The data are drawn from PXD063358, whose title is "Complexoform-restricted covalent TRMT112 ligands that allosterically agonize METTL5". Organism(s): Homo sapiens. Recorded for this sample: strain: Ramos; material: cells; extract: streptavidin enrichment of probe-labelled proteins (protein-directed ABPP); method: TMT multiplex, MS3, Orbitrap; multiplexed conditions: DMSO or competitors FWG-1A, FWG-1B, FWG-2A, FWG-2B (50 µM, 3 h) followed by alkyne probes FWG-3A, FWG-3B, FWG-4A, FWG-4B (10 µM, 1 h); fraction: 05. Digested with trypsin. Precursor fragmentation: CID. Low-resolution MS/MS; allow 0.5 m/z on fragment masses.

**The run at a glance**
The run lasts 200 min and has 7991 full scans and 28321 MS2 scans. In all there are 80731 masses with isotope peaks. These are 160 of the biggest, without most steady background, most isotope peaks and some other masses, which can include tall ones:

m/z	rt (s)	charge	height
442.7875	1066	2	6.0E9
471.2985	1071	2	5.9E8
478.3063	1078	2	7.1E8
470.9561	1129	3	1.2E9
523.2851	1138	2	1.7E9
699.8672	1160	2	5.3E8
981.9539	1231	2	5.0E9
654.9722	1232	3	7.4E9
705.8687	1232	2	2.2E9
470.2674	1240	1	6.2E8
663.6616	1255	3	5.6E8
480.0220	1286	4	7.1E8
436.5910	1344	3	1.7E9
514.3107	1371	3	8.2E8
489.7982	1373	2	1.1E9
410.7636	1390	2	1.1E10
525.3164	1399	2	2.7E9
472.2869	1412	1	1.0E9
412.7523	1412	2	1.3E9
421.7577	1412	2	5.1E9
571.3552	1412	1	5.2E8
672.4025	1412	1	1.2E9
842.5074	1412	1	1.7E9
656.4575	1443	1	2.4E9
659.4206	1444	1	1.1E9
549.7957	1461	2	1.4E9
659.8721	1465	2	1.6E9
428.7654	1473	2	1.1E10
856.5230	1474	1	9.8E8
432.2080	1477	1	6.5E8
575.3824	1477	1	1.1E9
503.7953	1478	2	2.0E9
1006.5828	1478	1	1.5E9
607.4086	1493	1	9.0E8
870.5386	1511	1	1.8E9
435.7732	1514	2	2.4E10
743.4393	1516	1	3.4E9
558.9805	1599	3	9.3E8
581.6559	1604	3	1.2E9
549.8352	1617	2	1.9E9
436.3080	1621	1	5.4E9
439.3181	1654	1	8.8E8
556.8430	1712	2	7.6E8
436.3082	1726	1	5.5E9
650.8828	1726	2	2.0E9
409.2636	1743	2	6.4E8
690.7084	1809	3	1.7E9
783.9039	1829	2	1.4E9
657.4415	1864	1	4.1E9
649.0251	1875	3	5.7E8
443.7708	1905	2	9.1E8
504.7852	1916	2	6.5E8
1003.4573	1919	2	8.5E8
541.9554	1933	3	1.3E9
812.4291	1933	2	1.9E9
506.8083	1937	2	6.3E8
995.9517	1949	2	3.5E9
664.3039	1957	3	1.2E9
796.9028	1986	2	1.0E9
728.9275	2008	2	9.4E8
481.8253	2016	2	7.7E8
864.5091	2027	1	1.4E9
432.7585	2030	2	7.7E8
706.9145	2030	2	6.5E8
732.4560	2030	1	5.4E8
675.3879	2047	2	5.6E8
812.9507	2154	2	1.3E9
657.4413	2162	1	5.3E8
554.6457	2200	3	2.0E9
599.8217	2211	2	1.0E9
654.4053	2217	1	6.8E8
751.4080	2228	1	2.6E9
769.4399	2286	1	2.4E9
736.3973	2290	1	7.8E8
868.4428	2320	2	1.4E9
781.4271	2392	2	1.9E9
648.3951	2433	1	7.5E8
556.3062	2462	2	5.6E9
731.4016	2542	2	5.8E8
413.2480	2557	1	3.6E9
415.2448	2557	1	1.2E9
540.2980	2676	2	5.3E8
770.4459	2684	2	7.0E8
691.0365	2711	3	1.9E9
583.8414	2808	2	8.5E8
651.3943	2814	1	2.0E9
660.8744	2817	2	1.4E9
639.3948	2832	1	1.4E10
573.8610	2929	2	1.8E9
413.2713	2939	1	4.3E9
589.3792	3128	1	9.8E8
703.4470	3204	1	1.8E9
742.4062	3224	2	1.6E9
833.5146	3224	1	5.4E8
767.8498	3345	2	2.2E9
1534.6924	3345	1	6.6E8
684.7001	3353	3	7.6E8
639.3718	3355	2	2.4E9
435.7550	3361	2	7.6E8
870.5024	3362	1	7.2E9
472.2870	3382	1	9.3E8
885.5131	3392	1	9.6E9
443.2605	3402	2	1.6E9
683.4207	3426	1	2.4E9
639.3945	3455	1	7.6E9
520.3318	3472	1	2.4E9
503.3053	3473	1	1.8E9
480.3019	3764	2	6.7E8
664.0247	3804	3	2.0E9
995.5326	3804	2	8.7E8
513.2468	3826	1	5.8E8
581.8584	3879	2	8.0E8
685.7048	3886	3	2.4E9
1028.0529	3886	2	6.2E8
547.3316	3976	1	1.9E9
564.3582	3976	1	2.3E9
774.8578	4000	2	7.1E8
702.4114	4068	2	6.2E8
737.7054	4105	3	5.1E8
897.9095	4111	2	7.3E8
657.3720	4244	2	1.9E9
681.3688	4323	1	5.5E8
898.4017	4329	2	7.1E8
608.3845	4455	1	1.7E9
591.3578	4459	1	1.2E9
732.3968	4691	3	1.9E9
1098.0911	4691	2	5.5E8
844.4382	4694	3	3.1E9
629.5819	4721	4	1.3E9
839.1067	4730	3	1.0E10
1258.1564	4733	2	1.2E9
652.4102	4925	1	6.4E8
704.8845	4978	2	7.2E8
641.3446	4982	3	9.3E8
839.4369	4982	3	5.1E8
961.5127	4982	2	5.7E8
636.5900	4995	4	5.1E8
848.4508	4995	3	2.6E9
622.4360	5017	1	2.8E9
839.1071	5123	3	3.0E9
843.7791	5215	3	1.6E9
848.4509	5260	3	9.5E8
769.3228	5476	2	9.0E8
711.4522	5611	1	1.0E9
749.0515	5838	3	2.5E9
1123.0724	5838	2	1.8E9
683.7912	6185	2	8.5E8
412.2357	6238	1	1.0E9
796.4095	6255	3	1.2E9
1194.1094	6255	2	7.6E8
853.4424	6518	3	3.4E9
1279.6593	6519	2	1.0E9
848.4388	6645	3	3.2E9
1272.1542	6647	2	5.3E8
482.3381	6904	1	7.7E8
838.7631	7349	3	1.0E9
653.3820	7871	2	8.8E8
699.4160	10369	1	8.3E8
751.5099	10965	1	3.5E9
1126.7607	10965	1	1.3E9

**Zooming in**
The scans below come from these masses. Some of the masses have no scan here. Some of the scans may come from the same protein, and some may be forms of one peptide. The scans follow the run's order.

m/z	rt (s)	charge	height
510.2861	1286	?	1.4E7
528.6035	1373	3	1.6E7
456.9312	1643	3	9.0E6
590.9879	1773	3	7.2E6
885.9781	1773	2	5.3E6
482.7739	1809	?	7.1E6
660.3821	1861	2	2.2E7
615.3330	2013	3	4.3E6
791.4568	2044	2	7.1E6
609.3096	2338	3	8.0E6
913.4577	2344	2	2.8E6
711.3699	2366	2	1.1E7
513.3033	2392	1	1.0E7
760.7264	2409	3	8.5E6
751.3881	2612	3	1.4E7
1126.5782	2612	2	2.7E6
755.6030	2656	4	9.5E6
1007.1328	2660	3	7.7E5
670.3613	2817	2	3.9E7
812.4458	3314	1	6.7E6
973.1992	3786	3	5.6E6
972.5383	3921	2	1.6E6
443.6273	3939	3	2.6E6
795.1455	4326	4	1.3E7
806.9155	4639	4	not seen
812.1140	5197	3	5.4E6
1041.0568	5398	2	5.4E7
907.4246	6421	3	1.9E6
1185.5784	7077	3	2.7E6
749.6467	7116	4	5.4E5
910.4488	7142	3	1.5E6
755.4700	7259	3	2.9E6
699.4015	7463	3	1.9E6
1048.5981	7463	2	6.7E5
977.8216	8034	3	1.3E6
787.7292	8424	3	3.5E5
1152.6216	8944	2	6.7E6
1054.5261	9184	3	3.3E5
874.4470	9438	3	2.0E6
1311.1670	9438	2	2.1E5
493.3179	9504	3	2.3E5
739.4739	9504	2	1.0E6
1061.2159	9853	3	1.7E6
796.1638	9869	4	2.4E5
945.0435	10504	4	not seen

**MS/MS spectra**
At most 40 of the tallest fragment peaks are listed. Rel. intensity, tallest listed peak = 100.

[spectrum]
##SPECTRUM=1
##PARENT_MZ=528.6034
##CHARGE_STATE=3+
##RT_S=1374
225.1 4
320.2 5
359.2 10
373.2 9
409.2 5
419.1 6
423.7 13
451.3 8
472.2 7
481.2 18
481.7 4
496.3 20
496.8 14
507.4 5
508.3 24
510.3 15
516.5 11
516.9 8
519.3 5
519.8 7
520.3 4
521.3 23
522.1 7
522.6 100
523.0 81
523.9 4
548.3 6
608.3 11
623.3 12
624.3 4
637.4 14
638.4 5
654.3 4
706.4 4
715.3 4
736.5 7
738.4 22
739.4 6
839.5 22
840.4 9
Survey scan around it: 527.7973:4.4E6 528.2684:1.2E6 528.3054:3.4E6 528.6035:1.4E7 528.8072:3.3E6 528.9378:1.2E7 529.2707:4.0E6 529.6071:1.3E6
Identified fragments: y3 at 409.2; y4 at 510.3; y5 at 623.3; y6 at 738.4; y7 at 839.5; b2 at 521.3; b3 at 608.3; b4^2 at 373.2; b5^2 at 423.7; b6^2 at 481.2; b6-H2O^2 at 472.2; parent-H2O^3 at 522.6; b2 isotope at 522.1; y5 isotope at 624.3; y6 isotope at 739.4; y7 isotope at 840.4
Best candidate: [TMTpro]-SESHTDLTFSR
Certainty: secure
Alternative assignments: none
Protein: NF-kappa-B-repressing factor (NKRF, O15226)

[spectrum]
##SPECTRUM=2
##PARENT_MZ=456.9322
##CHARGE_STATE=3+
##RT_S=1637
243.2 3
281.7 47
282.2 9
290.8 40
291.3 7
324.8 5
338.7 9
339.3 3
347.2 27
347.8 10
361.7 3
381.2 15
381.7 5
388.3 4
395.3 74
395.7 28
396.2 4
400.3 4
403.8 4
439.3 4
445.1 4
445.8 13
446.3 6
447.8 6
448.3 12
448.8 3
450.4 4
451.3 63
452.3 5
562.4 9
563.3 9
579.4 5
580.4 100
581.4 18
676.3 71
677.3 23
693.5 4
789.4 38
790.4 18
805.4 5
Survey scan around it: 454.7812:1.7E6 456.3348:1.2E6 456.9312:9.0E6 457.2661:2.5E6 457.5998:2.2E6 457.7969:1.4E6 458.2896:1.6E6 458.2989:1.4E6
Identified fragments: y1 at 451.3; y3 at 579.4; y4 at 693.5; y4^2 at 347.2; b3 at 676.3; b4^2 at 395.7; b2 or y3-NH3 at 562.4; y1 isotope at 452.3; b3 isotope at 677.3
Best candidate: [TMTpro]-WANNAGK[TMTpro]
Certainty: secure
Alternative assignments: none
Protein: Mediator of RNA polymerase II transcription subunit 14 (MED14, O60244)

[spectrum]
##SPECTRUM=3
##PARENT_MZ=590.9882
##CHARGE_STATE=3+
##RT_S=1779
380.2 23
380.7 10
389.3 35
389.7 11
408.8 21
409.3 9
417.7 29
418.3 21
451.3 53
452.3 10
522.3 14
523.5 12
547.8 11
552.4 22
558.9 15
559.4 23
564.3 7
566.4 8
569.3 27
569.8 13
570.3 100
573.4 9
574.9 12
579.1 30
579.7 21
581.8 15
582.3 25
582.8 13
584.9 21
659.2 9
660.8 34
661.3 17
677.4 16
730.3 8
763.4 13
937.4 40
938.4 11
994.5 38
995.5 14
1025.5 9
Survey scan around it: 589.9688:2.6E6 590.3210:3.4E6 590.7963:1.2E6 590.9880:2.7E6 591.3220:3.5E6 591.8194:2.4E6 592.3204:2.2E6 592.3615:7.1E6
Identified fragments: y1 at 451.3; y2 at 552.4; y4^2 at 389.3; y5^2 at 417.7; y7^2 at 547.8; b3 at 677.4; b5 at 937.4; b6 at 994.5; b9^2 at 660.8; y1 isotope at 452.3; b5 isotope at 938.4; b6 isotope at 995.5
Best candidate: [TMTpro]-QEDPYGPQTK[TMTpro]
Certainty: secure
Alternative assignments: none
Protein: NF-kappa-B-repressing factor (NKRF, O15226)

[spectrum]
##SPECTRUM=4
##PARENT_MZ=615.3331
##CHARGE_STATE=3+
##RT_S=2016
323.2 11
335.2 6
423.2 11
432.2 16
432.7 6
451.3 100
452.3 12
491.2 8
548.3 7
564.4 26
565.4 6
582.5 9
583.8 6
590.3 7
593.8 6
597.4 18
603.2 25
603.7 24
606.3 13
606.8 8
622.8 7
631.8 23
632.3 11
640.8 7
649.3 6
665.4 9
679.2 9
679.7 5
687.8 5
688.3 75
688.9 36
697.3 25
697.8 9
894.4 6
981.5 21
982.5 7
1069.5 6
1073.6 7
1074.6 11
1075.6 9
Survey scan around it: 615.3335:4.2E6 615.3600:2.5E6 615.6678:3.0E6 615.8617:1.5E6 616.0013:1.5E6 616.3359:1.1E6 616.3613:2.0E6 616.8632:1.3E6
Identified fragments: y1 at 451.3; y2 at 564.4; y3 at 665.4; y5^2 at 432.2; b6 at 894.4; b7 at 981.5; b9^2 at 590.3; b10^2 at 640.8; b11^2 at 697.3; b10-H2O^2 at 631.8; b11-H2O^2 at 688.3; b2 or b7^2 at 491.2; y1 isotope at 452.3; y2 isotope at 565.4; b7 isotope at 982.5
Best candidate: [TMTpro]-ADNSSDSPTTLK[TMTpro]
Certainty: secure
Alternative assignments: none
Protein: Protein TASOR 2 (TASOR2, Q5VWN6)

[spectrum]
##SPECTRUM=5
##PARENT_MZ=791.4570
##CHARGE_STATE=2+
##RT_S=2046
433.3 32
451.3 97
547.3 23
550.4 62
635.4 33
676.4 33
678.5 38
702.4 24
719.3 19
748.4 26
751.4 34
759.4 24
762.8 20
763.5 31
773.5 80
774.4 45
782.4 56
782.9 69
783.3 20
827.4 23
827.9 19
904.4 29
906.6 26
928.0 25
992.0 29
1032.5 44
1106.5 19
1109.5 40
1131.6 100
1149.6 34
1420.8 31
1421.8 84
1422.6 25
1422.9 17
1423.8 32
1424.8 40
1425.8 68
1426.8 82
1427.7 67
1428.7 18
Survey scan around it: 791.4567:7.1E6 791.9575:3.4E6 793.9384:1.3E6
Identified fragments: y1 at 451.3; y2 at 550.4; y3 at 678.5; y5 at 906.6; y7 at 1149.6; b1 at 433.3; b2 at 547.3; b3 at 676.4; b5 at 904.4; b6 at 1032.5; b7 at 1131.6; parent-H2O^2 at 782.4
Best candidate: [TMTpro]-QNEDLQVK[TMTpro]
Certainty: secure
Alternative assignments: none
Protein: mRNA export factor GLE1 (GLE1, Q53GS7)

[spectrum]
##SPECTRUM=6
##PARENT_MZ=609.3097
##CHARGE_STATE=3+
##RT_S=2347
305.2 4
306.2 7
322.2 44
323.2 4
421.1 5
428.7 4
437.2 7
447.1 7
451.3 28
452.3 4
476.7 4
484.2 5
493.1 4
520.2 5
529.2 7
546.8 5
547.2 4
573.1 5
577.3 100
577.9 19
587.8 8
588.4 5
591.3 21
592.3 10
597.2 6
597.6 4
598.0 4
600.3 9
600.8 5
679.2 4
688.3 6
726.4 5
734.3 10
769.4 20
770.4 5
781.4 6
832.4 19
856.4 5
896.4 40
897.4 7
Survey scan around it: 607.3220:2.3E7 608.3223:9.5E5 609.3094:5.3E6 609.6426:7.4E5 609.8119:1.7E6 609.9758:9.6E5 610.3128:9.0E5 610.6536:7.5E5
Identified fragments: y1 at 451.3; y3 at 726.4; y6^2 at 529.2; b4 at 769.4; b5 at 856.4; b5^2 at 428.7; b9^2 at 688.3; b3-H2O at 588.4; y1 isotope at 452.3; b4 isotope at 770.4
Best candidate: [TMTpro]-TSLYSEDDC[Carbamidomethyl]K[TMTpro]
Certainty: secure
Alternative assignments: none
Protein: Acetyl-CoA carboxylase 2 (ACACB, O00763)

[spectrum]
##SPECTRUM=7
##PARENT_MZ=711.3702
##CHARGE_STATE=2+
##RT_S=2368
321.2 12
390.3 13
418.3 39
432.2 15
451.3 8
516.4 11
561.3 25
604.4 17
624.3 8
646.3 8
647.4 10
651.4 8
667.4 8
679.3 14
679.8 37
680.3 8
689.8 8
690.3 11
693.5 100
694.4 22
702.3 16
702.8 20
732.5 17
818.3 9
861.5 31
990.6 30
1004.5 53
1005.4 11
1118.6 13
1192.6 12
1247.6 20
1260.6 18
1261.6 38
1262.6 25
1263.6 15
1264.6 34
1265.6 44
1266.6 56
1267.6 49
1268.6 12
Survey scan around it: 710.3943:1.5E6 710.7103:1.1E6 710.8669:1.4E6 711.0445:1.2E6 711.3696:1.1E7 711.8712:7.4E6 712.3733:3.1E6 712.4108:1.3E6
Identified fragments: y3 at 432.2; y4 at 561.3; y5 at 690.3; y6 at 818.3; y7 at 1004.5; b1 at 418.3; b2 at 604.4; b3 at 732.5; b4 at 861.5; b5 at 990.6; b6 at 1118.6; b7 at 1247.6; a1 at 390.3; parent-H2O^2 at 702.3; y7 isotope at 1005.4
Best candidate: [TMTpro]-LWQEEQER
Certainty: secure
Alternative assignments: none
Protein: mRNA export factor GLE1 (GLE1, Q53GS7)

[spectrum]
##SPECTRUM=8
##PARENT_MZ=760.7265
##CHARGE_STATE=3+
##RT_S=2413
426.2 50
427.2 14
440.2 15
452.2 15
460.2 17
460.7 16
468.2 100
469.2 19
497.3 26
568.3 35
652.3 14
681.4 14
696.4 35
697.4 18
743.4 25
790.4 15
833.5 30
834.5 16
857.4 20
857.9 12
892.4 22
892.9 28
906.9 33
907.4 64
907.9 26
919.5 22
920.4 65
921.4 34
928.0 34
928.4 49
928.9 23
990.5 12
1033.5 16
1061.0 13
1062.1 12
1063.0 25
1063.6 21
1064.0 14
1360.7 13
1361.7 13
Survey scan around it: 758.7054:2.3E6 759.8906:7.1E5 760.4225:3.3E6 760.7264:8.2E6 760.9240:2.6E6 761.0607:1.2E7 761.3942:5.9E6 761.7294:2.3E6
Identified fragments: y4 at 426.2; y5 at 497.3; y6 at 568.3; y7 at 696.4; y8 at 833.5; y9 at 920.4; y9^2 at 460.7; y10 at 1033.5; y17^2 at 907.4; b1 at 468.2; b4 at 790.4; b5 at 919.5; b6 at 990.5; b9 at 1360.7; b12^2 at 857.4; b13^2 at 892.9; b14^2 at 928.4; a1 at 440.2; y9-NH3^2 or y9-H2O^2 at 452.2; y4 isotope at 427.2; b1 isotope at 469.2; y7 isotope at 697.4; y8 isotope at 834.5; y9 isotope at 921.4
Best candidate: [TMTpro]-YPPQEAEQLSHQAAPGPR
Certainty: secure
Alternative assignments: none
Protein: ATP-dependent DNA helicase Q4 (RECQL4, O94761)

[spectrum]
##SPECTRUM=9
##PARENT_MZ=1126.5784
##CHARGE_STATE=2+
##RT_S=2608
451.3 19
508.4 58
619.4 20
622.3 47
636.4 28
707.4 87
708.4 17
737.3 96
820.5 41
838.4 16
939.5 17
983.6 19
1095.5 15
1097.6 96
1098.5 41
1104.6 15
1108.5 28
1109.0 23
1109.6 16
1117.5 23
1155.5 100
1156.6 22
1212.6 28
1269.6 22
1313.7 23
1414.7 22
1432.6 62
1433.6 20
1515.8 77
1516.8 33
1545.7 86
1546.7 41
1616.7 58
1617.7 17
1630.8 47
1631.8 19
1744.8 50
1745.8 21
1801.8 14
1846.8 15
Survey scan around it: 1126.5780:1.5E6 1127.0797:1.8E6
Identified fragments: y1 at 451.3; y2 at 508.4; y3 at 636.4; y4 at 707.4; y5 at 820.5; y6 at 983.6; y7 at 1097.6; y8 at 1212.6; y9 at 1313.7; y10 at 1414.7; y11 at 1515.8; y12 at 1630.8; y14 at 1846.8; b3 at 622.3; b4 at 737.3; b5 at 838.4; b6 at 939.5; b8 at 1155.5; b9 at 1269.6; b10 at 1432.6; b11 at 1545.7; b12 at 1616.7; b13 at 1744.8; b14 at 1801.8; y3-NH3 at 619.4; parent-H2O^2 at 1117.5; y4 isotope at 708.4; y7 isotope at 1098.5; b8 isotope at 1156.6; b10 isotope at 1433.6; y11 isotope at 1516.8; b11 isotope at 1546.7; b12 isotope at 1617.7; y12 isotope at 1631.8
Best candidate: [TMTpro]-TTDDTTTDNYIAQGK[TMTpro]
Certainty: secure
Alternative assignments: none
Protein: tRNA (guanine(27)-N(2))-dimethyltransferase (TRMT1L, Q7Z2T5)

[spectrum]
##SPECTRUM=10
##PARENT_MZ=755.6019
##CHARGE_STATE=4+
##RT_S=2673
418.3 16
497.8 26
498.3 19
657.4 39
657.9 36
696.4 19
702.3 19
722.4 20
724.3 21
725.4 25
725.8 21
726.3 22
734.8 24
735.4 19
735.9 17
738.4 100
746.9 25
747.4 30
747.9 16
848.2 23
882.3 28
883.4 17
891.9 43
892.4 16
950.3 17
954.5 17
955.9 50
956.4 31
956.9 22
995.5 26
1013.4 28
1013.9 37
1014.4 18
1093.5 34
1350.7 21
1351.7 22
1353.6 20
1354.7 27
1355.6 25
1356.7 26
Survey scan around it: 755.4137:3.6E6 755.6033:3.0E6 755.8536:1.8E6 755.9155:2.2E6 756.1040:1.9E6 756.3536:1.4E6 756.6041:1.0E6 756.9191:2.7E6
Identified fragments: y5^2 at 497.8; y8^2 at 657.4; y9^2 at 725.8; y11^2 at 848.2; y12^2 at 891.9; b4 at 722.4; b6 at 995.5; b15^2 at 1013.9; b14^2 or y13^2 at 955.9
Best candidate: [TMTpro]-AGC[Carbamidomethyl]EC[Carbamidomethyl]LNESDEHGFDNC[Carbamidomethyl]LRK[TMTpro]
Certainty: probable
Alternative assignments: none
Protein: Thioredoxin-like protein 1 (TXNL1, O43396)

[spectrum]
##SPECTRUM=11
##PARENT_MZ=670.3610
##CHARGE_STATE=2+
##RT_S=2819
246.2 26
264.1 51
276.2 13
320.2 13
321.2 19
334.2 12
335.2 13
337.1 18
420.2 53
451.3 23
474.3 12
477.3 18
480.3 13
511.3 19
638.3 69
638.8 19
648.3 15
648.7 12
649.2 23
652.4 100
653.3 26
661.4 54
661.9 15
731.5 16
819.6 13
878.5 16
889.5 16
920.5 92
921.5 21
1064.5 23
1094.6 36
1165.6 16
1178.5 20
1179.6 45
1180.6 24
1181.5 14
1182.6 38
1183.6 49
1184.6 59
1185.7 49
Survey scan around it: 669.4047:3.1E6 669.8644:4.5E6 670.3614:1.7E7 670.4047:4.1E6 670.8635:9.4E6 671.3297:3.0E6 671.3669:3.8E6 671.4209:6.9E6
Identified fragments: y2 at 246.2; y7 at 819.6; y8 at 920.5; b1 at 420.2; b4 at 731.5; b5 at 878.5; b7 at 1094.6; b8 at 1165.6; parent-H2O^2 at 661.4; y8 isotope at 921.5
Best candidate: [TMTpro]-DTPLFSEAR
Certainty: secure
Alternative assignments: none
Protein: Acetyl-CoA carboxylase 2 (ACACB, O00763)

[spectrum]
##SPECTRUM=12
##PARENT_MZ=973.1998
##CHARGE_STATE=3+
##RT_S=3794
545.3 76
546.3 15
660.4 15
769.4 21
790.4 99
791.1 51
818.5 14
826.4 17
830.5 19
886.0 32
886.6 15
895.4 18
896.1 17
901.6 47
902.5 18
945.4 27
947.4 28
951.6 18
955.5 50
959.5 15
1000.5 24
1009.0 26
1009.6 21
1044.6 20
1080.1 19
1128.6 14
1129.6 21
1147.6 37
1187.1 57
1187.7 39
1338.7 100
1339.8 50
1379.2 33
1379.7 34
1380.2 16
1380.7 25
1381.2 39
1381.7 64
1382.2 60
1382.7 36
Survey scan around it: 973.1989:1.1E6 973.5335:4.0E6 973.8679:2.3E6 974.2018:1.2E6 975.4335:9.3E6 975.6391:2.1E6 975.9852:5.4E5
Identified fragments: y5 at 545.3; y6 at 660.4; y8 at 830.5; y9 at 901.6; y11 at 1128.6; y13 at 1338.7; y14^2 at 886.0; b4 at 818.5; b5 at 947.4; b7 at 1147.6; b10^2 at 895.4; b11^2 at 959.5; b12^2 at 1009.0; b13^2 at 1044.6; b14^2 at 1080.1; b16^2 at 1187.1; b8^2 or a4 at 790.4; y10 or b6-H2O at 1000.5; b15^2 or b7-H2O at 1129.6; y5 isotope at 546.3; y9 isotope at 902.5; y13 isotope at 1339.8
Best candidate: [TMTpro]-QQQEEAEK[TMTpro]PLQVAAVDSSVPR
Certainty: secure
Alternative assignments: none
Protein: Myeloid differentiation primary response protein MyD88 (MYD88, Q99836)

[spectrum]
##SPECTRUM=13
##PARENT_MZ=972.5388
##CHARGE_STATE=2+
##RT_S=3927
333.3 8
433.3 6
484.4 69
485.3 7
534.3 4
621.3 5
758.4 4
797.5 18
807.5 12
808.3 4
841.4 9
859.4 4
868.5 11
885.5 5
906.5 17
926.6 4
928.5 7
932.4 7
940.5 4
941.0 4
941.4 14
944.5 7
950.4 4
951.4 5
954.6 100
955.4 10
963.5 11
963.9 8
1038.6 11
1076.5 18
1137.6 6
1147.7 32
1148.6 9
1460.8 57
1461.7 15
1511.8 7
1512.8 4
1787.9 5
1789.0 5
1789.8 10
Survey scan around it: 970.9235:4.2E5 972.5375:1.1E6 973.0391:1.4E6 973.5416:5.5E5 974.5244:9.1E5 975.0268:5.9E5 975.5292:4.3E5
Identified fragments: y4 at 484.4; y7 at 797.5; y8 at 868.5; y10 at 1038.6; y11 at 1137.6; y15 at 1511.8; b1 at 433.3; b2 at 534.3; b3 at 621.3; b5 at 807.5; b6 at 906.5; b7 at 963.5; b8 at 1076.5; b9 at 1147.7; b12 at 1460.8; y4 isotope at 485.3; b5 isotope at 808.3; b9 isotope at 1148.6; b12 isotope at 1461.7; y15 isotope at 1512.8
Best candidate: [TMTpro]-QTSGEVGLAPTDPVLR
Certainty: secure
Alternative assignments: none
Protein: E3 ubiquitin-protein ligase RNF169 (RNF169, Q8NCN4)

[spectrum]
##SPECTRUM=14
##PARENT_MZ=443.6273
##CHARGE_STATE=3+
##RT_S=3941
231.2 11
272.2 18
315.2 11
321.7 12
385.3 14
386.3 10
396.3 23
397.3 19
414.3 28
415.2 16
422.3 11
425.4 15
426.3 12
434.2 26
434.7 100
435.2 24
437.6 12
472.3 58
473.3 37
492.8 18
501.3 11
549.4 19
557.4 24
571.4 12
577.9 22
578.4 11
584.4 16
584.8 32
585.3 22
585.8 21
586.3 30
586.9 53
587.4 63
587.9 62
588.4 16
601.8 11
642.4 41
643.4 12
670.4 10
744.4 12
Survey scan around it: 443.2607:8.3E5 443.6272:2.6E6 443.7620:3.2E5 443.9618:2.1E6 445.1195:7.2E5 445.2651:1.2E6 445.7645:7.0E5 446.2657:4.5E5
Identified fragments: y6 at 642.4; y6^2 at 321.7; y8^2 at 434.7; b1^2 at 231.2; b6^2 at 492.8; b7^2 at 549.4; b8^2 at 577.9; b2-NH3 at 557.4; b3-NH3 at 670.4; y6 isotope at 643.4
Best candidate: [TMTpro]-RLLPSLIGR
Certainty: probable
Alternative assignments: none
Protein: Ribosomal L1 domain-containing protein 1 (RSL1D1, O76021)

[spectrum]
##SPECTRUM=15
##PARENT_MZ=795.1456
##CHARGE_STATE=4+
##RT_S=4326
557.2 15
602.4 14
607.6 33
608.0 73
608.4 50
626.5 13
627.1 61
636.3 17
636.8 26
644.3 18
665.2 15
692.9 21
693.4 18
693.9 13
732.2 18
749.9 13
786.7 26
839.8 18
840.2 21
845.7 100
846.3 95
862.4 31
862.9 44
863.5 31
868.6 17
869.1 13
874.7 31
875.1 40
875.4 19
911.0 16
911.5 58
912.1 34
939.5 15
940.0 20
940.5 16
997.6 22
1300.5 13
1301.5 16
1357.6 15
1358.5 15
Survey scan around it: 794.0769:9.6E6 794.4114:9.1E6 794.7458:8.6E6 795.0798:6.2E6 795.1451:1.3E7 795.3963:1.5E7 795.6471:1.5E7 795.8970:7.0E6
Identified fragments: y10^2 at 692.9; y13^2 at 862.9; y14^2 at 911.5; y14^3 at 608.0; y15^2 at 940.0; y15^3 at 627.1; y16^3 at 665.2; y21^3 at 845.7; b5 at 557.2; b6 at 644.3; b12 at 1300.5; b13 at 1357.6; y6 or y22^3 at 874.7; b13 isotope at 1358.5
Best candidate: IGEEQSPEDAEDGPPELLFIHGGHTAK[TMTpro]
Certainty: probable
Alternative assignments: none
Protein: Histone-binding protein RBBP4 (RBBP4, Q09028)

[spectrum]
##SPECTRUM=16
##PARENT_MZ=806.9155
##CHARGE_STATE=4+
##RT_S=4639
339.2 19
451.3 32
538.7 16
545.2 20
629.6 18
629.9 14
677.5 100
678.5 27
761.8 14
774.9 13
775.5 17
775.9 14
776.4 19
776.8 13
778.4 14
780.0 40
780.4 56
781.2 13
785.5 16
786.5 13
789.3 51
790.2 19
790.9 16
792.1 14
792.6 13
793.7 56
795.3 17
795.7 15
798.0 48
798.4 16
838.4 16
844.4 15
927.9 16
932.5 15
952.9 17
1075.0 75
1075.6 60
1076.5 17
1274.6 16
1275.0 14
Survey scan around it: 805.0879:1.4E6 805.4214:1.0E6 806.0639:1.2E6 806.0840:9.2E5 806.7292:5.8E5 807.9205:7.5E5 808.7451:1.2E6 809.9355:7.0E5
Identified fragments: y1 at 451.3; y3 at 677.5; y3^2 at 339.2; y4 at 778.4; y11^2 at 927.9; b5 at 838.4; b11^2 at 952.9; b13^2 at 1075.0; b17^2 at 1274.6; y3 isotope at 678.5
Best candidate: [TMTpro]-SDSEDIC[Carbamidomethyl]LFTK[TMTpro]DEPNSTPEK[TMTpro]
Certainty: probable
Alternative assignments: none
Protein: Ribosomal L1 domain-containing protein 1 (RSL1D1, O76021)

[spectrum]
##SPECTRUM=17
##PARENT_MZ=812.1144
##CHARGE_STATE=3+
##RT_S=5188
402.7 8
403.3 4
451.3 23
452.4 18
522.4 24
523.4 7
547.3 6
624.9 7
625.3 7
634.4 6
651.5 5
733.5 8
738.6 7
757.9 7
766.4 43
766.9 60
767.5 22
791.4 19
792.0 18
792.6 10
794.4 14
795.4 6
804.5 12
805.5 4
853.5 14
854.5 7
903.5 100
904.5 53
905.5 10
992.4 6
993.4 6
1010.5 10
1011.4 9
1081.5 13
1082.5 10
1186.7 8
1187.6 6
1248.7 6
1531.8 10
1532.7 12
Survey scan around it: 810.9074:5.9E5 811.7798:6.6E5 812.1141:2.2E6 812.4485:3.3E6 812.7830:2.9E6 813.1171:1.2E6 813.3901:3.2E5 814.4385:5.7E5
Identified fragments: y1 at 451.3; y2 at 522.4; y3 at 651.5; y4 at 738.6; y5 at 853.5; y9 at 1248.7; y9^2 at 624.9; y12 at 1531.8; y12^2 at 766.4; b4 at 733.5; b5 at 804.5; b5^2 at 402.7; b6 at 903.5; b9 at 1186.7; b13^2 at 791.4; b17^2 at 992.4; y2 isotope at 523.4; b5 isotope at 805.5; y5 isotope at 854.5; b6 isotope at 904.5; b9 isotope at 1187.6
Best candidate: [TMTpro]-TVEVAVPADPANLDSEAK[TMTpro]
Certainty: secure
Alternative assignments: none
Protein: Acetyl-CoA carboxylase 2 (ACACB, O00763)

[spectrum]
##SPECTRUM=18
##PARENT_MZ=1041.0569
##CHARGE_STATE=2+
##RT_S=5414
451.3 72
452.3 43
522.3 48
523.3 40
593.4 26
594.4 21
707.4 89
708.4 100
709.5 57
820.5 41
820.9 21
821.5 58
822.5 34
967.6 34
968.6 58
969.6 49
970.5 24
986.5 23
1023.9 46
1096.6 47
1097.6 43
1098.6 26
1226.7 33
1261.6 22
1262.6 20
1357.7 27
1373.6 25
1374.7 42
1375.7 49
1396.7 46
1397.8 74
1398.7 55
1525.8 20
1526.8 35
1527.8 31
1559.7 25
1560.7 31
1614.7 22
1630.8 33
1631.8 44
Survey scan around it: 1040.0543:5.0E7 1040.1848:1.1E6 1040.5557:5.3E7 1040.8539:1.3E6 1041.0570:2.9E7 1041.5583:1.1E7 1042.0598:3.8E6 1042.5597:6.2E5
Identified fragments: none
Best candidate: no reliable match

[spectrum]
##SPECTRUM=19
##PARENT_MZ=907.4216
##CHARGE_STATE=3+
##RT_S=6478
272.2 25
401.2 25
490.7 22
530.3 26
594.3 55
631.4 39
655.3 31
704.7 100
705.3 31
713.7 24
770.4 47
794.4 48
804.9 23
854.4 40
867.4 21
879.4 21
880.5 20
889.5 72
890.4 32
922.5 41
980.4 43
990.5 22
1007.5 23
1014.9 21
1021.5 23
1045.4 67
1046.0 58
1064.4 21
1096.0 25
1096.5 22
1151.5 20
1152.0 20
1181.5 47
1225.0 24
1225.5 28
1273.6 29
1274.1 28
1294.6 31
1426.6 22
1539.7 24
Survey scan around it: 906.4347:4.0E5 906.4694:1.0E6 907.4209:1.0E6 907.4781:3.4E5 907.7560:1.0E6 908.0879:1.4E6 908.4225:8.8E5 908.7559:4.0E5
Identified fragments: y2 at 272.2; y3 at 401.2; y4 at 530.3; y5 at 631.4; y6 at 794.4; y7 at 922.5; y8 at 1021.5; y9 at 1181.5; y10 at 1294.6; b5 at 867.4; b6 at 980.4; b6^2 at 490.7; b10 at 1426.6; b10^2 at 713.7; b11 at 1539.7; b11^2 at 770.4; b15^2 at 1045.4; b16^2 at 1096.0; b18^2 at 1225.5; b19^2 at 1273.6; b17-H2O^2 at 1151.5
Best candidate: [TMTpro]-GDM[Oxidation]DQIMESVLC[Carbamidomethyl]VQYTEEPR
Certainty: secure
Alternative assignments: none
Protein: DnaJ homolog subfamily C member 9 (DNAJC9, Q8WXX5)

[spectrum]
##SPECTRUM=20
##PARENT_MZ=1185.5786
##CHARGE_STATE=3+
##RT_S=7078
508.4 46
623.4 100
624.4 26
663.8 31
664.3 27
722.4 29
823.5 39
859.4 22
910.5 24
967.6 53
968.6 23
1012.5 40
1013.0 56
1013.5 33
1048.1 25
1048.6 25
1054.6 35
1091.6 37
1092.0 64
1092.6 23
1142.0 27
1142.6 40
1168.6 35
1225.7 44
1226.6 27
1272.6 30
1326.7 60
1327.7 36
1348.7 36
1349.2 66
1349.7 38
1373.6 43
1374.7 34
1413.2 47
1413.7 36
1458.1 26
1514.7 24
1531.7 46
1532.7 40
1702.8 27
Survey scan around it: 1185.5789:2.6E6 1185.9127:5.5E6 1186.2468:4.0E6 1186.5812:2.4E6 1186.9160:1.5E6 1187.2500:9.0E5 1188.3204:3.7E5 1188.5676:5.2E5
Identified fragments: none
Best candidate: not identified

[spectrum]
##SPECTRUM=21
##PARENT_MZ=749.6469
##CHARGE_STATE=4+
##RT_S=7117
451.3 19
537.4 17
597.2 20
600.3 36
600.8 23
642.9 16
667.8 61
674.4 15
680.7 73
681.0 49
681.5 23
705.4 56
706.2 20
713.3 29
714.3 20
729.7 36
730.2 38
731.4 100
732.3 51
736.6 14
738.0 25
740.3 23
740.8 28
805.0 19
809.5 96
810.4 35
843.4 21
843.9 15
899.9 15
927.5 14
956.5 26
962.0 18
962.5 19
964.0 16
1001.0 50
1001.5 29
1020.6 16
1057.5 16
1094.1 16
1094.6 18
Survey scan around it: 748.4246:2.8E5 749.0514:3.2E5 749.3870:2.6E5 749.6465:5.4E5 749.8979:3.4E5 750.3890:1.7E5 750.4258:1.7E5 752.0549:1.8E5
Identified fragments: y5 at 597.2; y7 at 809.5; y8 at 956.5; b14^2 at 843.4; b15^2 at 899.9; b16^2 at 964.0; b17^2 at 1020.6; b18^2 at 1094.6; b12-H2O^2 at 705.4; y7 isotope at 810.4
Best candidate: [TMTpro]-AVVSGDSSAHLVEEIQLFPDPEPVR
Certainty: probable
Alternative assignments: none
Protein: Semaphorin-4A (SEMA4A, Q9H3S1)

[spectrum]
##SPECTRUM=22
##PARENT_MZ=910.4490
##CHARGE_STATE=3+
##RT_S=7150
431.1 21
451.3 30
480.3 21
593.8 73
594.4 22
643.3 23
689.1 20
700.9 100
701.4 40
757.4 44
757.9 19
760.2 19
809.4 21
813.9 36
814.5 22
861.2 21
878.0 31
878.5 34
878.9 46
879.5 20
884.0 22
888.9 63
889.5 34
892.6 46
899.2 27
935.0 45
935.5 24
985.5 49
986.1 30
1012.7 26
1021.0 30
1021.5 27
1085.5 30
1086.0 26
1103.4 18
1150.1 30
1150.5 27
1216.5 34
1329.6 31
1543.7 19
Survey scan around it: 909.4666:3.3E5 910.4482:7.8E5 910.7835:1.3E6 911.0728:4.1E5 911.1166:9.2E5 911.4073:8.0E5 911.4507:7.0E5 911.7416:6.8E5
Identified fragments: y1 at 451.3; y5^2 at 480.3; y7^2 at 593.8; y8^2 at 643.3; y9^2 at 700.9; y10^2 at 757.4; y11^2 at 813.9; y12^2 at 878.5; y13^2 at 935.0; y14^2 at 985.5; y15^2 at 1021.0; y16^2 at 1085.5; y17^2 at 1150.1; b3 at 431.1; b5 at 689.1; b6 at 760.2; b7 at 861.2; b9 at 1103.4; b10 at 1216.5; b11 at 1329.6; b13 at 1543.7
Best candidate: [Acetyl]-C[Carbamidomethyl]DIEEATNQLLDVNLHENQK[TMTpro]
Certainty: secure
Alternative assignments: none
Protein: tRNA (guanine(6)-N(2))-methyltransferase THUMP3 (THUMPD3, Q9BV44)

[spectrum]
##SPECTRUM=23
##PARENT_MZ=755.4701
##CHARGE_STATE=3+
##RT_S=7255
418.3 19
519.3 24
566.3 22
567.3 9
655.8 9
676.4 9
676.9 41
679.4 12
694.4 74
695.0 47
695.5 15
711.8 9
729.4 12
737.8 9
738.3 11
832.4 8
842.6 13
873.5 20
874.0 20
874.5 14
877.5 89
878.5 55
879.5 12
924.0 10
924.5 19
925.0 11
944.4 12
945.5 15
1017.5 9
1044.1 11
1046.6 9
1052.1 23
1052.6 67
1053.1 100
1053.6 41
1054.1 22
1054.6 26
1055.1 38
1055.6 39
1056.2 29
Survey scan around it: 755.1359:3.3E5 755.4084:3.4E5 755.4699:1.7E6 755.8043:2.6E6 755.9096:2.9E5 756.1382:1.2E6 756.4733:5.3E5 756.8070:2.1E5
Identified fragments: y8 at 877.5; y9^2 at 655.8; y10^2 at 711.8; y13^2 at 874.0; y14^2 at 924.5; b1 at 418.3; b2 at 519.3; b4 at 729.4; b5 at 842.6; b7^2 at 694.4; b12^2 at 945.5; y8 isotope at 878.5
Best candidate: [TMTpro]-LTPLILK[TMTpro]PFGNSISR
Certainty: secure
Alternative assignments: none
Protein: Delta(14)-sterol reductase LBR (LBR, Q14739)

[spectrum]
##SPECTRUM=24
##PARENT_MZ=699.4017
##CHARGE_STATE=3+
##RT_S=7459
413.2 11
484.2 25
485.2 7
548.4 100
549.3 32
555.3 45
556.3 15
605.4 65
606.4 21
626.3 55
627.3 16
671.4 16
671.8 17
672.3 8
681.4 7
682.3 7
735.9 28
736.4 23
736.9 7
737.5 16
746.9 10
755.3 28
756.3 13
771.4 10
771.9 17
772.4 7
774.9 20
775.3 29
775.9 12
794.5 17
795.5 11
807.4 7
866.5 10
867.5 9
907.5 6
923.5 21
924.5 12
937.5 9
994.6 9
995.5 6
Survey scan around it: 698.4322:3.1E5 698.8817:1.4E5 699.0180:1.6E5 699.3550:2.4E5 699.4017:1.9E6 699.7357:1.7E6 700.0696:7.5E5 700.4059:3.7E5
Identified fragments: y2 at 548.4; y3 at 605.4; y11^2 at 671.4; y12^2 at 735.9; y13^2 at 771.9; y14^2 at 807.4; b4 at 413.2; b5 at 484.2; b6 at 555.3; b7 at 626.3; b8 at 755.3; b16^2 at 746.9; b17^2 at 774.9; b5 isotope at 485.2; y2 isotope at 549.3; b6 isotope at 556.3; y3 isotope at 606.4; b7 isotope at 627.3; b8 isotope at 756.3
Best candidate: [Acetyl]-AAVEAAAEPVTVVAAVGPK[TMTpro]
Certainty: probable
Alternative assignments: none
Protein: RUN domain-containing protein 1 (RUNDC1, Q96C34)

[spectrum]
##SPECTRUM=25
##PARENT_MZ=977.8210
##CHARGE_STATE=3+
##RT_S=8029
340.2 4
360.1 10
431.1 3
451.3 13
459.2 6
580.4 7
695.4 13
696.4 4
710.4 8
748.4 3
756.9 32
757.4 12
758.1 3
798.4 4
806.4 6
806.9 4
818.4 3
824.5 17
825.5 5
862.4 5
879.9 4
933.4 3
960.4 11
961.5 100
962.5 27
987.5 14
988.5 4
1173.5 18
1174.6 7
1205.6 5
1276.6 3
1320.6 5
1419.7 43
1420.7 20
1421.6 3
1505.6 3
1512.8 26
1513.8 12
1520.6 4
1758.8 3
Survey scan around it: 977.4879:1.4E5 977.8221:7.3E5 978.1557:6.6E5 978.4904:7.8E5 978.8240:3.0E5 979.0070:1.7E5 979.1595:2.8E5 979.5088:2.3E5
Identified fragments: y1 at 451.3; y2 at 580.4; y3 at 695.4; y4 at 824.5; y5 at 987.5; y6 at 1173.5; y9 at 1512.8; y9^2 at 756.9; b5 at 862.4; b6 at 961.5; b8 at 1205.6; b9 at 1320.6; b10 at 1419.7; b10^2 at 710.4; b13 at 1758.8; b13^2 at 879.9; a6 at 933.4; y3 isotope at 696.4; y4 isotope at 825.5; b6 isotope at 962.5; y5 isotope at 988.5; y6 isotope at 1174.6; b10 isotope at 1420.7; y9 isotope at 1513.8
Best candidate: [TMTpro]-EGNQEVPFDVPELWYEDEK[TMTpro]
Certainty: secure
Alternative assignments: none
Protein: Leucine-rich PPR motif-containing protein, mitochondrial (LRPPRC, P42704)

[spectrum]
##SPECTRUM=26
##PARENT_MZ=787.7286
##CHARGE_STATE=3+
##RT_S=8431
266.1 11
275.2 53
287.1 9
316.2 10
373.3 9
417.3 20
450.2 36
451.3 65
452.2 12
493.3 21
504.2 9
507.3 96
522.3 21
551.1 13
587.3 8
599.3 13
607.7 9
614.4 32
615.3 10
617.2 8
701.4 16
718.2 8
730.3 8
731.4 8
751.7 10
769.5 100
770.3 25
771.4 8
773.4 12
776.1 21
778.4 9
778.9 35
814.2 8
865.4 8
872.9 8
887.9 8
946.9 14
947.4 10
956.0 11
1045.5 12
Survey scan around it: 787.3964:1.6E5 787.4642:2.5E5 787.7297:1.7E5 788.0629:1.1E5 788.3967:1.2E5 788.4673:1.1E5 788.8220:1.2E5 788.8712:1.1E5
Identified fragments: none
Best candidate: not identified

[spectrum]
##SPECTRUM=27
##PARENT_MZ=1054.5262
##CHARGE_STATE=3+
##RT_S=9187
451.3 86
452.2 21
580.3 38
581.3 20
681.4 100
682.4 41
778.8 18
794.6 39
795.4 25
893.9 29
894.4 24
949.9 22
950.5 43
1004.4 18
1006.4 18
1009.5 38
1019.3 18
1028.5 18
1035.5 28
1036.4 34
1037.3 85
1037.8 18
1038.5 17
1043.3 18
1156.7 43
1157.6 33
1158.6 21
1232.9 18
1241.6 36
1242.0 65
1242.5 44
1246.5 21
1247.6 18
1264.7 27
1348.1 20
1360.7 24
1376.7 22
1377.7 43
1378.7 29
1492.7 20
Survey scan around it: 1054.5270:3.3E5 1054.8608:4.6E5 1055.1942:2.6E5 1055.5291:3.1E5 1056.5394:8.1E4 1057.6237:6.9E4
Identified fragments: y1 at 451.3; y2 at 580.3; y3 at 681.4; y4 at 794.6; y6 at 1009.5; y7 at 1156.7; y12^2 at 778.8; y14^2 at 893.9; y15^2 at 950.5; y16^2 at 1006.4; b9 at 1035.5; b12 at 1376.7; b23^2 at 1241.6; b11-NH3 at 1246.5; y1 isotope at 452.2; y3 isotope at 682.4; y4 isotope at 795.4; y7 isotope at 1157.6; b11-NH3 isotope at 1247.6
Best candidate: TVLNVTDEYDLLDDGGDAVFSQLTEK[TMTpro]
Certainty: probable
Alternative assignments: none
Protein: 3'-5' RNA helicase YTHDC2 (YTHDC2, Q9H6S0)

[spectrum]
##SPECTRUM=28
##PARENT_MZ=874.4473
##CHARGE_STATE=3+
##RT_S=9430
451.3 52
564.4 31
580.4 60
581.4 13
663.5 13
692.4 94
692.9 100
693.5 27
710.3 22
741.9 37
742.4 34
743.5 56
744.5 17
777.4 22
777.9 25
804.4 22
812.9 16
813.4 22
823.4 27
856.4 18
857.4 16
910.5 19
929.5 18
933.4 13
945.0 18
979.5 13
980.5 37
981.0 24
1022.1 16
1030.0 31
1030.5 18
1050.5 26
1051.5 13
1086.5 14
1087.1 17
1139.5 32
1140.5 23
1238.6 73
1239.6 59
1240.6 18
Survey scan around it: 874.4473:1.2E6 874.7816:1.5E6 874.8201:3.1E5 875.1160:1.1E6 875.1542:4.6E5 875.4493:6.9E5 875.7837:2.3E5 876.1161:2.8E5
Identified fragments: y1 at 451.3; y2 at 580.4; y3 at 743.5; y4 at 929.5; y9^2 at 741.9; y10^2 at 777.9; y11^2 at 813.4; y12^2 at 856.4; b7 at 710.3; b8 at 823.4; b9 at 910.5; b12 at 1139.5; b13 at 1238.6; b20^2 at 1086.5; b10-H2O at 979.5; b11-H2O at 1050.5; y8^2 or b7-H2O at 692.4; y2 isotope at 581.4; y3 isotope at 744.5; b11-H2O isotope at 1051.5; b12 isotope at 1140.5; b13 isotope at 1239.6
Best candidate: [Acetyl]-AAPEAEVLSSAAVPDLEWYEK[TMTpro]
Certainty: secure
Alternative assignments: none
Protein: MAD2L1-binding protein (MAD2L1BP, Q15013)

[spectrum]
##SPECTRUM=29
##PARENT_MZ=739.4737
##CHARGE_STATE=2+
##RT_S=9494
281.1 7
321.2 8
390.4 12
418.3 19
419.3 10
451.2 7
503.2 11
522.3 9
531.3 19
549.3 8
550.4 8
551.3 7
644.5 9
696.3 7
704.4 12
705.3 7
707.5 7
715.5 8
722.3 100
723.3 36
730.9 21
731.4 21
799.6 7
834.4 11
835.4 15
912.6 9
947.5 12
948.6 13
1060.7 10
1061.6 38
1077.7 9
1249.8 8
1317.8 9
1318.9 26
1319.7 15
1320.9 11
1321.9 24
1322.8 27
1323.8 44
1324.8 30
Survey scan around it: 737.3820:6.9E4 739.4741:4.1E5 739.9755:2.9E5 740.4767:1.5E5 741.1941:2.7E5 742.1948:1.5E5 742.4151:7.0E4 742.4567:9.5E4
Identified fragments: y4 at 549.3; y7 at 834.4; y8 at 947.5; y9 at 1060.7; b1 at 418.3; b2 at 531.3; b3 at 644.5; b4 at 715.5; b5-NH3 at 799.6; a1 at 390.4; parent-NH3^2 at 731.4
Best candidate: [TMTpro]-LLIATIFLNR
Certainty: secure
Alternative assignments: none
Protein: Methyl-CpG-binding domain protein 4 (MBD4, O95243)

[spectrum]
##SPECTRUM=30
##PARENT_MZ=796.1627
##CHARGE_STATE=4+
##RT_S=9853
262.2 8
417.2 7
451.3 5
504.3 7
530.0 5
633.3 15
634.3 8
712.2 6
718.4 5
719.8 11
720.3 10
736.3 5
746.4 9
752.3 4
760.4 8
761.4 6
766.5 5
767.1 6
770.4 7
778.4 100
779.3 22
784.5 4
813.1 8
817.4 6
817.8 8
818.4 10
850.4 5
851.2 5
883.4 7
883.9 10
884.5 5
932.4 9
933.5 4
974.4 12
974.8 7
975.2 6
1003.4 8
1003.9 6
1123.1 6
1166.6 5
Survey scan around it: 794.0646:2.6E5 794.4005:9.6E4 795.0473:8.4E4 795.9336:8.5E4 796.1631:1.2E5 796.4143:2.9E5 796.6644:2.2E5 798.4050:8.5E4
Identified fragments: y2 at 262.2; y4 at 504.3; y5 at 633.3; y6 at 746.4; y7 at 817.4; y8 at 932.4; y20^2 at 1123.1; y21^2 at 1166.6; b12^2 at 719.8; b13^2 at 770.4; b15^2 at 883.9; b14-H2O^2 at 817.8; y5 isotope at 634.3; y8 isotope at 933.5
Best candidate: [TMTpro]-SVTTSASGSENLTLIQQEVDALEELSR
Certainty: probable
Alternative assignments: none
Protein: Golgi pH regulator A (GPR89A, B7ZAQ6)

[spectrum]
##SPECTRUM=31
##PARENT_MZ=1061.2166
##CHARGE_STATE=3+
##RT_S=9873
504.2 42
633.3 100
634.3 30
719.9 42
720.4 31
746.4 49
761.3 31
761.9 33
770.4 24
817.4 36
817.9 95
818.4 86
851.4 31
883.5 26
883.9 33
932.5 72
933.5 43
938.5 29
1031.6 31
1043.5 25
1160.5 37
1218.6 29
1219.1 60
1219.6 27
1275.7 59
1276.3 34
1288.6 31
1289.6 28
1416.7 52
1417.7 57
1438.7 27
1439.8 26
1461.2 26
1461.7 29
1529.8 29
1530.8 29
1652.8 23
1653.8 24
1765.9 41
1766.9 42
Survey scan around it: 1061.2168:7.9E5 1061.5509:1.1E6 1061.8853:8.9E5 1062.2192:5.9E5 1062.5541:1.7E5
Same neutral mass as scan 30, in a different charge state and at about the same time. The peaks in common include scan 30's b13^2, b15^2, y4, y5, y6, y7 and y8.
Identified fragments: y4 at 504.2; y5 at 633.3; y6 at 746.4; y7 at 817.4; y8 at 932.5; y9 at 1031.6; y10 at 1160.5; y11 at 1288.6; y12 at 1416.7; y13 at 1529.8; b6 at 851.4; b12 at 1438.7; b13^2 at 770.4; b14 at 1652.8; b15 at 1765.9; b15^2 at 883.9; b21^2 at 1219.1; b22^2 at 1275.7; b25^2 at 1461.2; b13-H2O^2 at 761.3; b14-H2O^2 at 817.9; b7 or b16-H2O^2 at 938.5; y5 isotope at 634.3; y8 isotope at 933.5; y11 isotope at 1289.6; y12 isotope at 1417.7; b12 isotope at 1439.8; y13 isotope at 1530.8; b14 isotope at 1653.8; b15 isotope at 1766.9
Best candidate: [TMTpro]-SVTTSASGSENLTLIQQEVDALEELSR
Certainty: secure
Alternative assignments: none
Protein: Golgi pH regulator A (GPR89A, B7ZAQ6)

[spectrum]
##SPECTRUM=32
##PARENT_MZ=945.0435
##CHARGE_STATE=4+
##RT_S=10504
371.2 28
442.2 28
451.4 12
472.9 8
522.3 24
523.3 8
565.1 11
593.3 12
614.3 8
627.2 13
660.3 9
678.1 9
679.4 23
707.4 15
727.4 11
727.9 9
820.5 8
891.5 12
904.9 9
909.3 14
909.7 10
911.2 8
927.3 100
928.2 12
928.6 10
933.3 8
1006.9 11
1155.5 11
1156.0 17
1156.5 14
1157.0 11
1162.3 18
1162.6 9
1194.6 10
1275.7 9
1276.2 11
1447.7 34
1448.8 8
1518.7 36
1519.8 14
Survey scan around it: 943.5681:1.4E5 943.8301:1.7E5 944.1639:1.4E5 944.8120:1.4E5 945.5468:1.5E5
Identified fragments: y1 at 451.4; y2 at 522.3; y3 at 593.3; y22^2 at 1162.3; y25^2 at 1276.2; b5 at 660.3; b9^2 at 472.9; b11^2 at 565.1; b12^2 at 614.3; y2 isotope at 523.3
Best candidate: [TMTpro]-AAAAAVGGALAVGAVPVVLSAMGFTGAGIAASSIAAK[TMTpro]
Certainty: uncertain
Alternative assignments: none
Protein: Interferon alpha-inducible protein 27-like protein 2 (IFI27L2, Q9H2X8), if the peptide is right

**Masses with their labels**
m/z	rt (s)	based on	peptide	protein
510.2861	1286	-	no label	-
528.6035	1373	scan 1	[TMTpro]-SESHTDLTFSR	NKRF
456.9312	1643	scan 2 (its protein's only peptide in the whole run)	[TMTpro]-WANNAGK[TMTpro]	MED14 (rests on one peptide)
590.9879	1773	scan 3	[TMTpro]-QEDPYGPQTK[TMTpro]	NKRF
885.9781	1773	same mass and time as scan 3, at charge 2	[TMTpro]-QEDPYGPQTK[TMTpro]	NKRF
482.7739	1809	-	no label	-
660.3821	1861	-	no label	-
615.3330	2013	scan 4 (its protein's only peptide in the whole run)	[TMTpro]-ADNSSDSPTTLK[TMTpro]	TASOR2 (rests on one peptide)
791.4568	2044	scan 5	[TMTpro]-QNEDLQVK[TMTpro]	GLE1
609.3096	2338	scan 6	[TMTpro]-TSLYSEDDC[Carbamidomethyl]K[TMTpro]	ACACB
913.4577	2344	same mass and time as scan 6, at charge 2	[TMTpro]-TSLYSEDDC[Carbamidomethyl]K[TMTpro]	ACACB
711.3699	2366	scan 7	[TMTpro]-LWQEEQER	GLE1
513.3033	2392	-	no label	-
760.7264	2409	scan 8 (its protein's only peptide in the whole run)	[TMTpro]-YPPQEAEQLSHQAAPGPR	RECQL4 (rests on one peptide)
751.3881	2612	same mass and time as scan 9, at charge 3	[TMTpro]-TTDDTTTDNYIAQGK[TMTpro]	TRMT1L
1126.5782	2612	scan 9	[TMTpro]-TTDDTTTDNYIAQGK[TMTpro]	TRMT1L
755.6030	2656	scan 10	[TMTpro]-AGC[Carbamidomethyl]EC[Carbamidomethyl]LNESDEHGFDNC[Carbamidomethyl]LRK[TMTpro]	TXNL1
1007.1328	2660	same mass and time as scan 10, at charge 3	[TMTpro]-AGC[Carbamidomethyl]EC[Carbamidomethyl]LNESDEHGFDNC[Carbamidomethyl]LRK[TMTpro]	TXNL1
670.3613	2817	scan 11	[TMTpro]-DTPLFSEAR	ACACB
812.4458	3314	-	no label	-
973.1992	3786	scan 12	[TMTpro]-QQQEEAEK[TMTpro]PLQVAAVDSSVPR	MYD88
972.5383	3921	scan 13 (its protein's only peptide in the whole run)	[TMTpro]-QTSGEVGLAPTDPVLR	RNF169 (rests on one peptide)
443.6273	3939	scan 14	[TMTpro]-RLLPSLIGR	RSL1D1
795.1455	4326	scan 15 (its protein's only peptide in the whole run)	IGEEQSPEDAEDGPPELLFIHGGHTAK[TMTpro]	RBBP4 (rests on one peptide)
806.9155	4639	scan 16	[TMTpro]-SDSEDIC[Carbamidomethyl]LFTK[TMTpro]DEPNSTPEK[TMTpro]	RSL1D1
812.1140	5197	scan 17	[TMTpro]-TVEVAVPADPANLDSEAK[TMTpro]	ACACB
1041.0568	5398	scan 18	no label	-
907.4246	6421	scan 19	[TMTpro]-GDM[Oxidation]DQIMESVLC[Carbamidomethyl]VQYTEEPR	DNAJC9
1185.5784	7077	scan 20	no label	-
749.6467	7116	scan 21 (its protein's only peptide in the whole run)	[TMTpro]-AVVSGDSSAHLVEEIQLFPDPEPVR	SEMA4A (rests on one peptide)
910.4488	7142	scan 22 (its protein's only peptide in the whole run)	[Acetyl]-C[Carbamidomethyl]DIEEATNQLLDVNLHENQK[TMTpro]	THUMPD3 (rests on one peptide)
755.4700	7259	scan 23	[TMTpro]-LTPLILK[TMTpro]PFGNSISR	LBR
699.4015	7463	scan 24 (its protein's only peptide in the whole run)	[Acetyl]-AAVEAAAEPVTVVAAVGPK[TMTpro]	RUNDC1 (rests on one peptide)
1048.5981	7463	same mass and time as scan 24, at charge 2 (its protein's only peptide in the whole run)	[Acetyl]-AAVEAAAEPVTVVAAVGPK[TMTpro]	RUNDC1 (rests on one peptide)
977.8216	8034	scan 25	[TMTpro]-EGNQEVPFDVPELWYEDEK[TMTpro]	LRPPRC
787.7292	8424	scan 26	no label	-
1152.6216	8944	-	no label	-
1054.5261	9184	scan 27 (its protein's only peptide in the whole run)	TVLNVTDEYDLLDDGGDAVFSQLTEK[TMTpro]	YTHDC2 (rests on one peptide)
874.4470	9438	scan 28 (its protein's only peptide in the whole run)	[Acetyl]-AAPEAEVLSSAAVPDLEWYEK[TMTpro]	MAD2L1BP (rests on one peptide)
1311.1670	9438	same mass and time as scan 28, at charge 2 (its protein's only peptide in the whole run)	[Acetyl]-AAPEAEVLSSAAVPDLEWYEK[TMTpro]	MAD2L1BP (rests on one peptide)
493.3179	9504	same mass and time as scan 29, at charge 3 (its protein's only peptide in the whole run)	[TMTpro]-LLIATIFLNR	MBD4 (rests on one peptide)
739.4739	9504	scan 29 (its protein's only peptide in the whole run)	[TMTpro]-LLIATIFLNR	MBD4 (rests on one peptide)
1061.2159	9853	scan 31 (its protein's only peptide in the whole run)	[TMTpro]-SVTTSASGSENLTLIQQEVDALEELSR	GPR89A (rests on one peptide)
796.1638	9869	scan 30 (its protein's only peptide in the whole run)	[TMTpro]-SVTTSASGSENLTLIQQEVDALEELSR	GPR89A (rests on one peptide)
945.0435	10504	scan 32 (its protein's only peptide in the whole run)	[TMTpro]-AAAAAVGGALAVGAVPVVLSAMGFTGAGIAASSIAAK[TMTpro] (uncertain)	IFI27L2, if the peptide is right (rests on one peptide)

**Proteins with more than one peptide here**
- Scans 1 and 3: 2 peptides of NF-kappa-B-repressing factor (NKRF, O15226). These scans cover residues 72-81 and 616-626 of its 690 residues.
- Scans 5 and 7: 2 peptides of mRNA export factor GLE1 (GLE1, Q53GS7). These scans cover residues 149-156 and 374-381 of its 698 residues.
- Scans 6, 11 and 17: 3 peptides of Acetyl-CoA carboxylase 2 (ACACB, O00763). These scans cover residues 1395-1413 and 2103-2120 of its 2458 residues.
- Scans 14 and 16: 2 peptides of Ribosomal L1 domain-containing protein 1 (RSL1D1, O76021). These scans cover residues 90-109 and 163-171 of its 490 residues.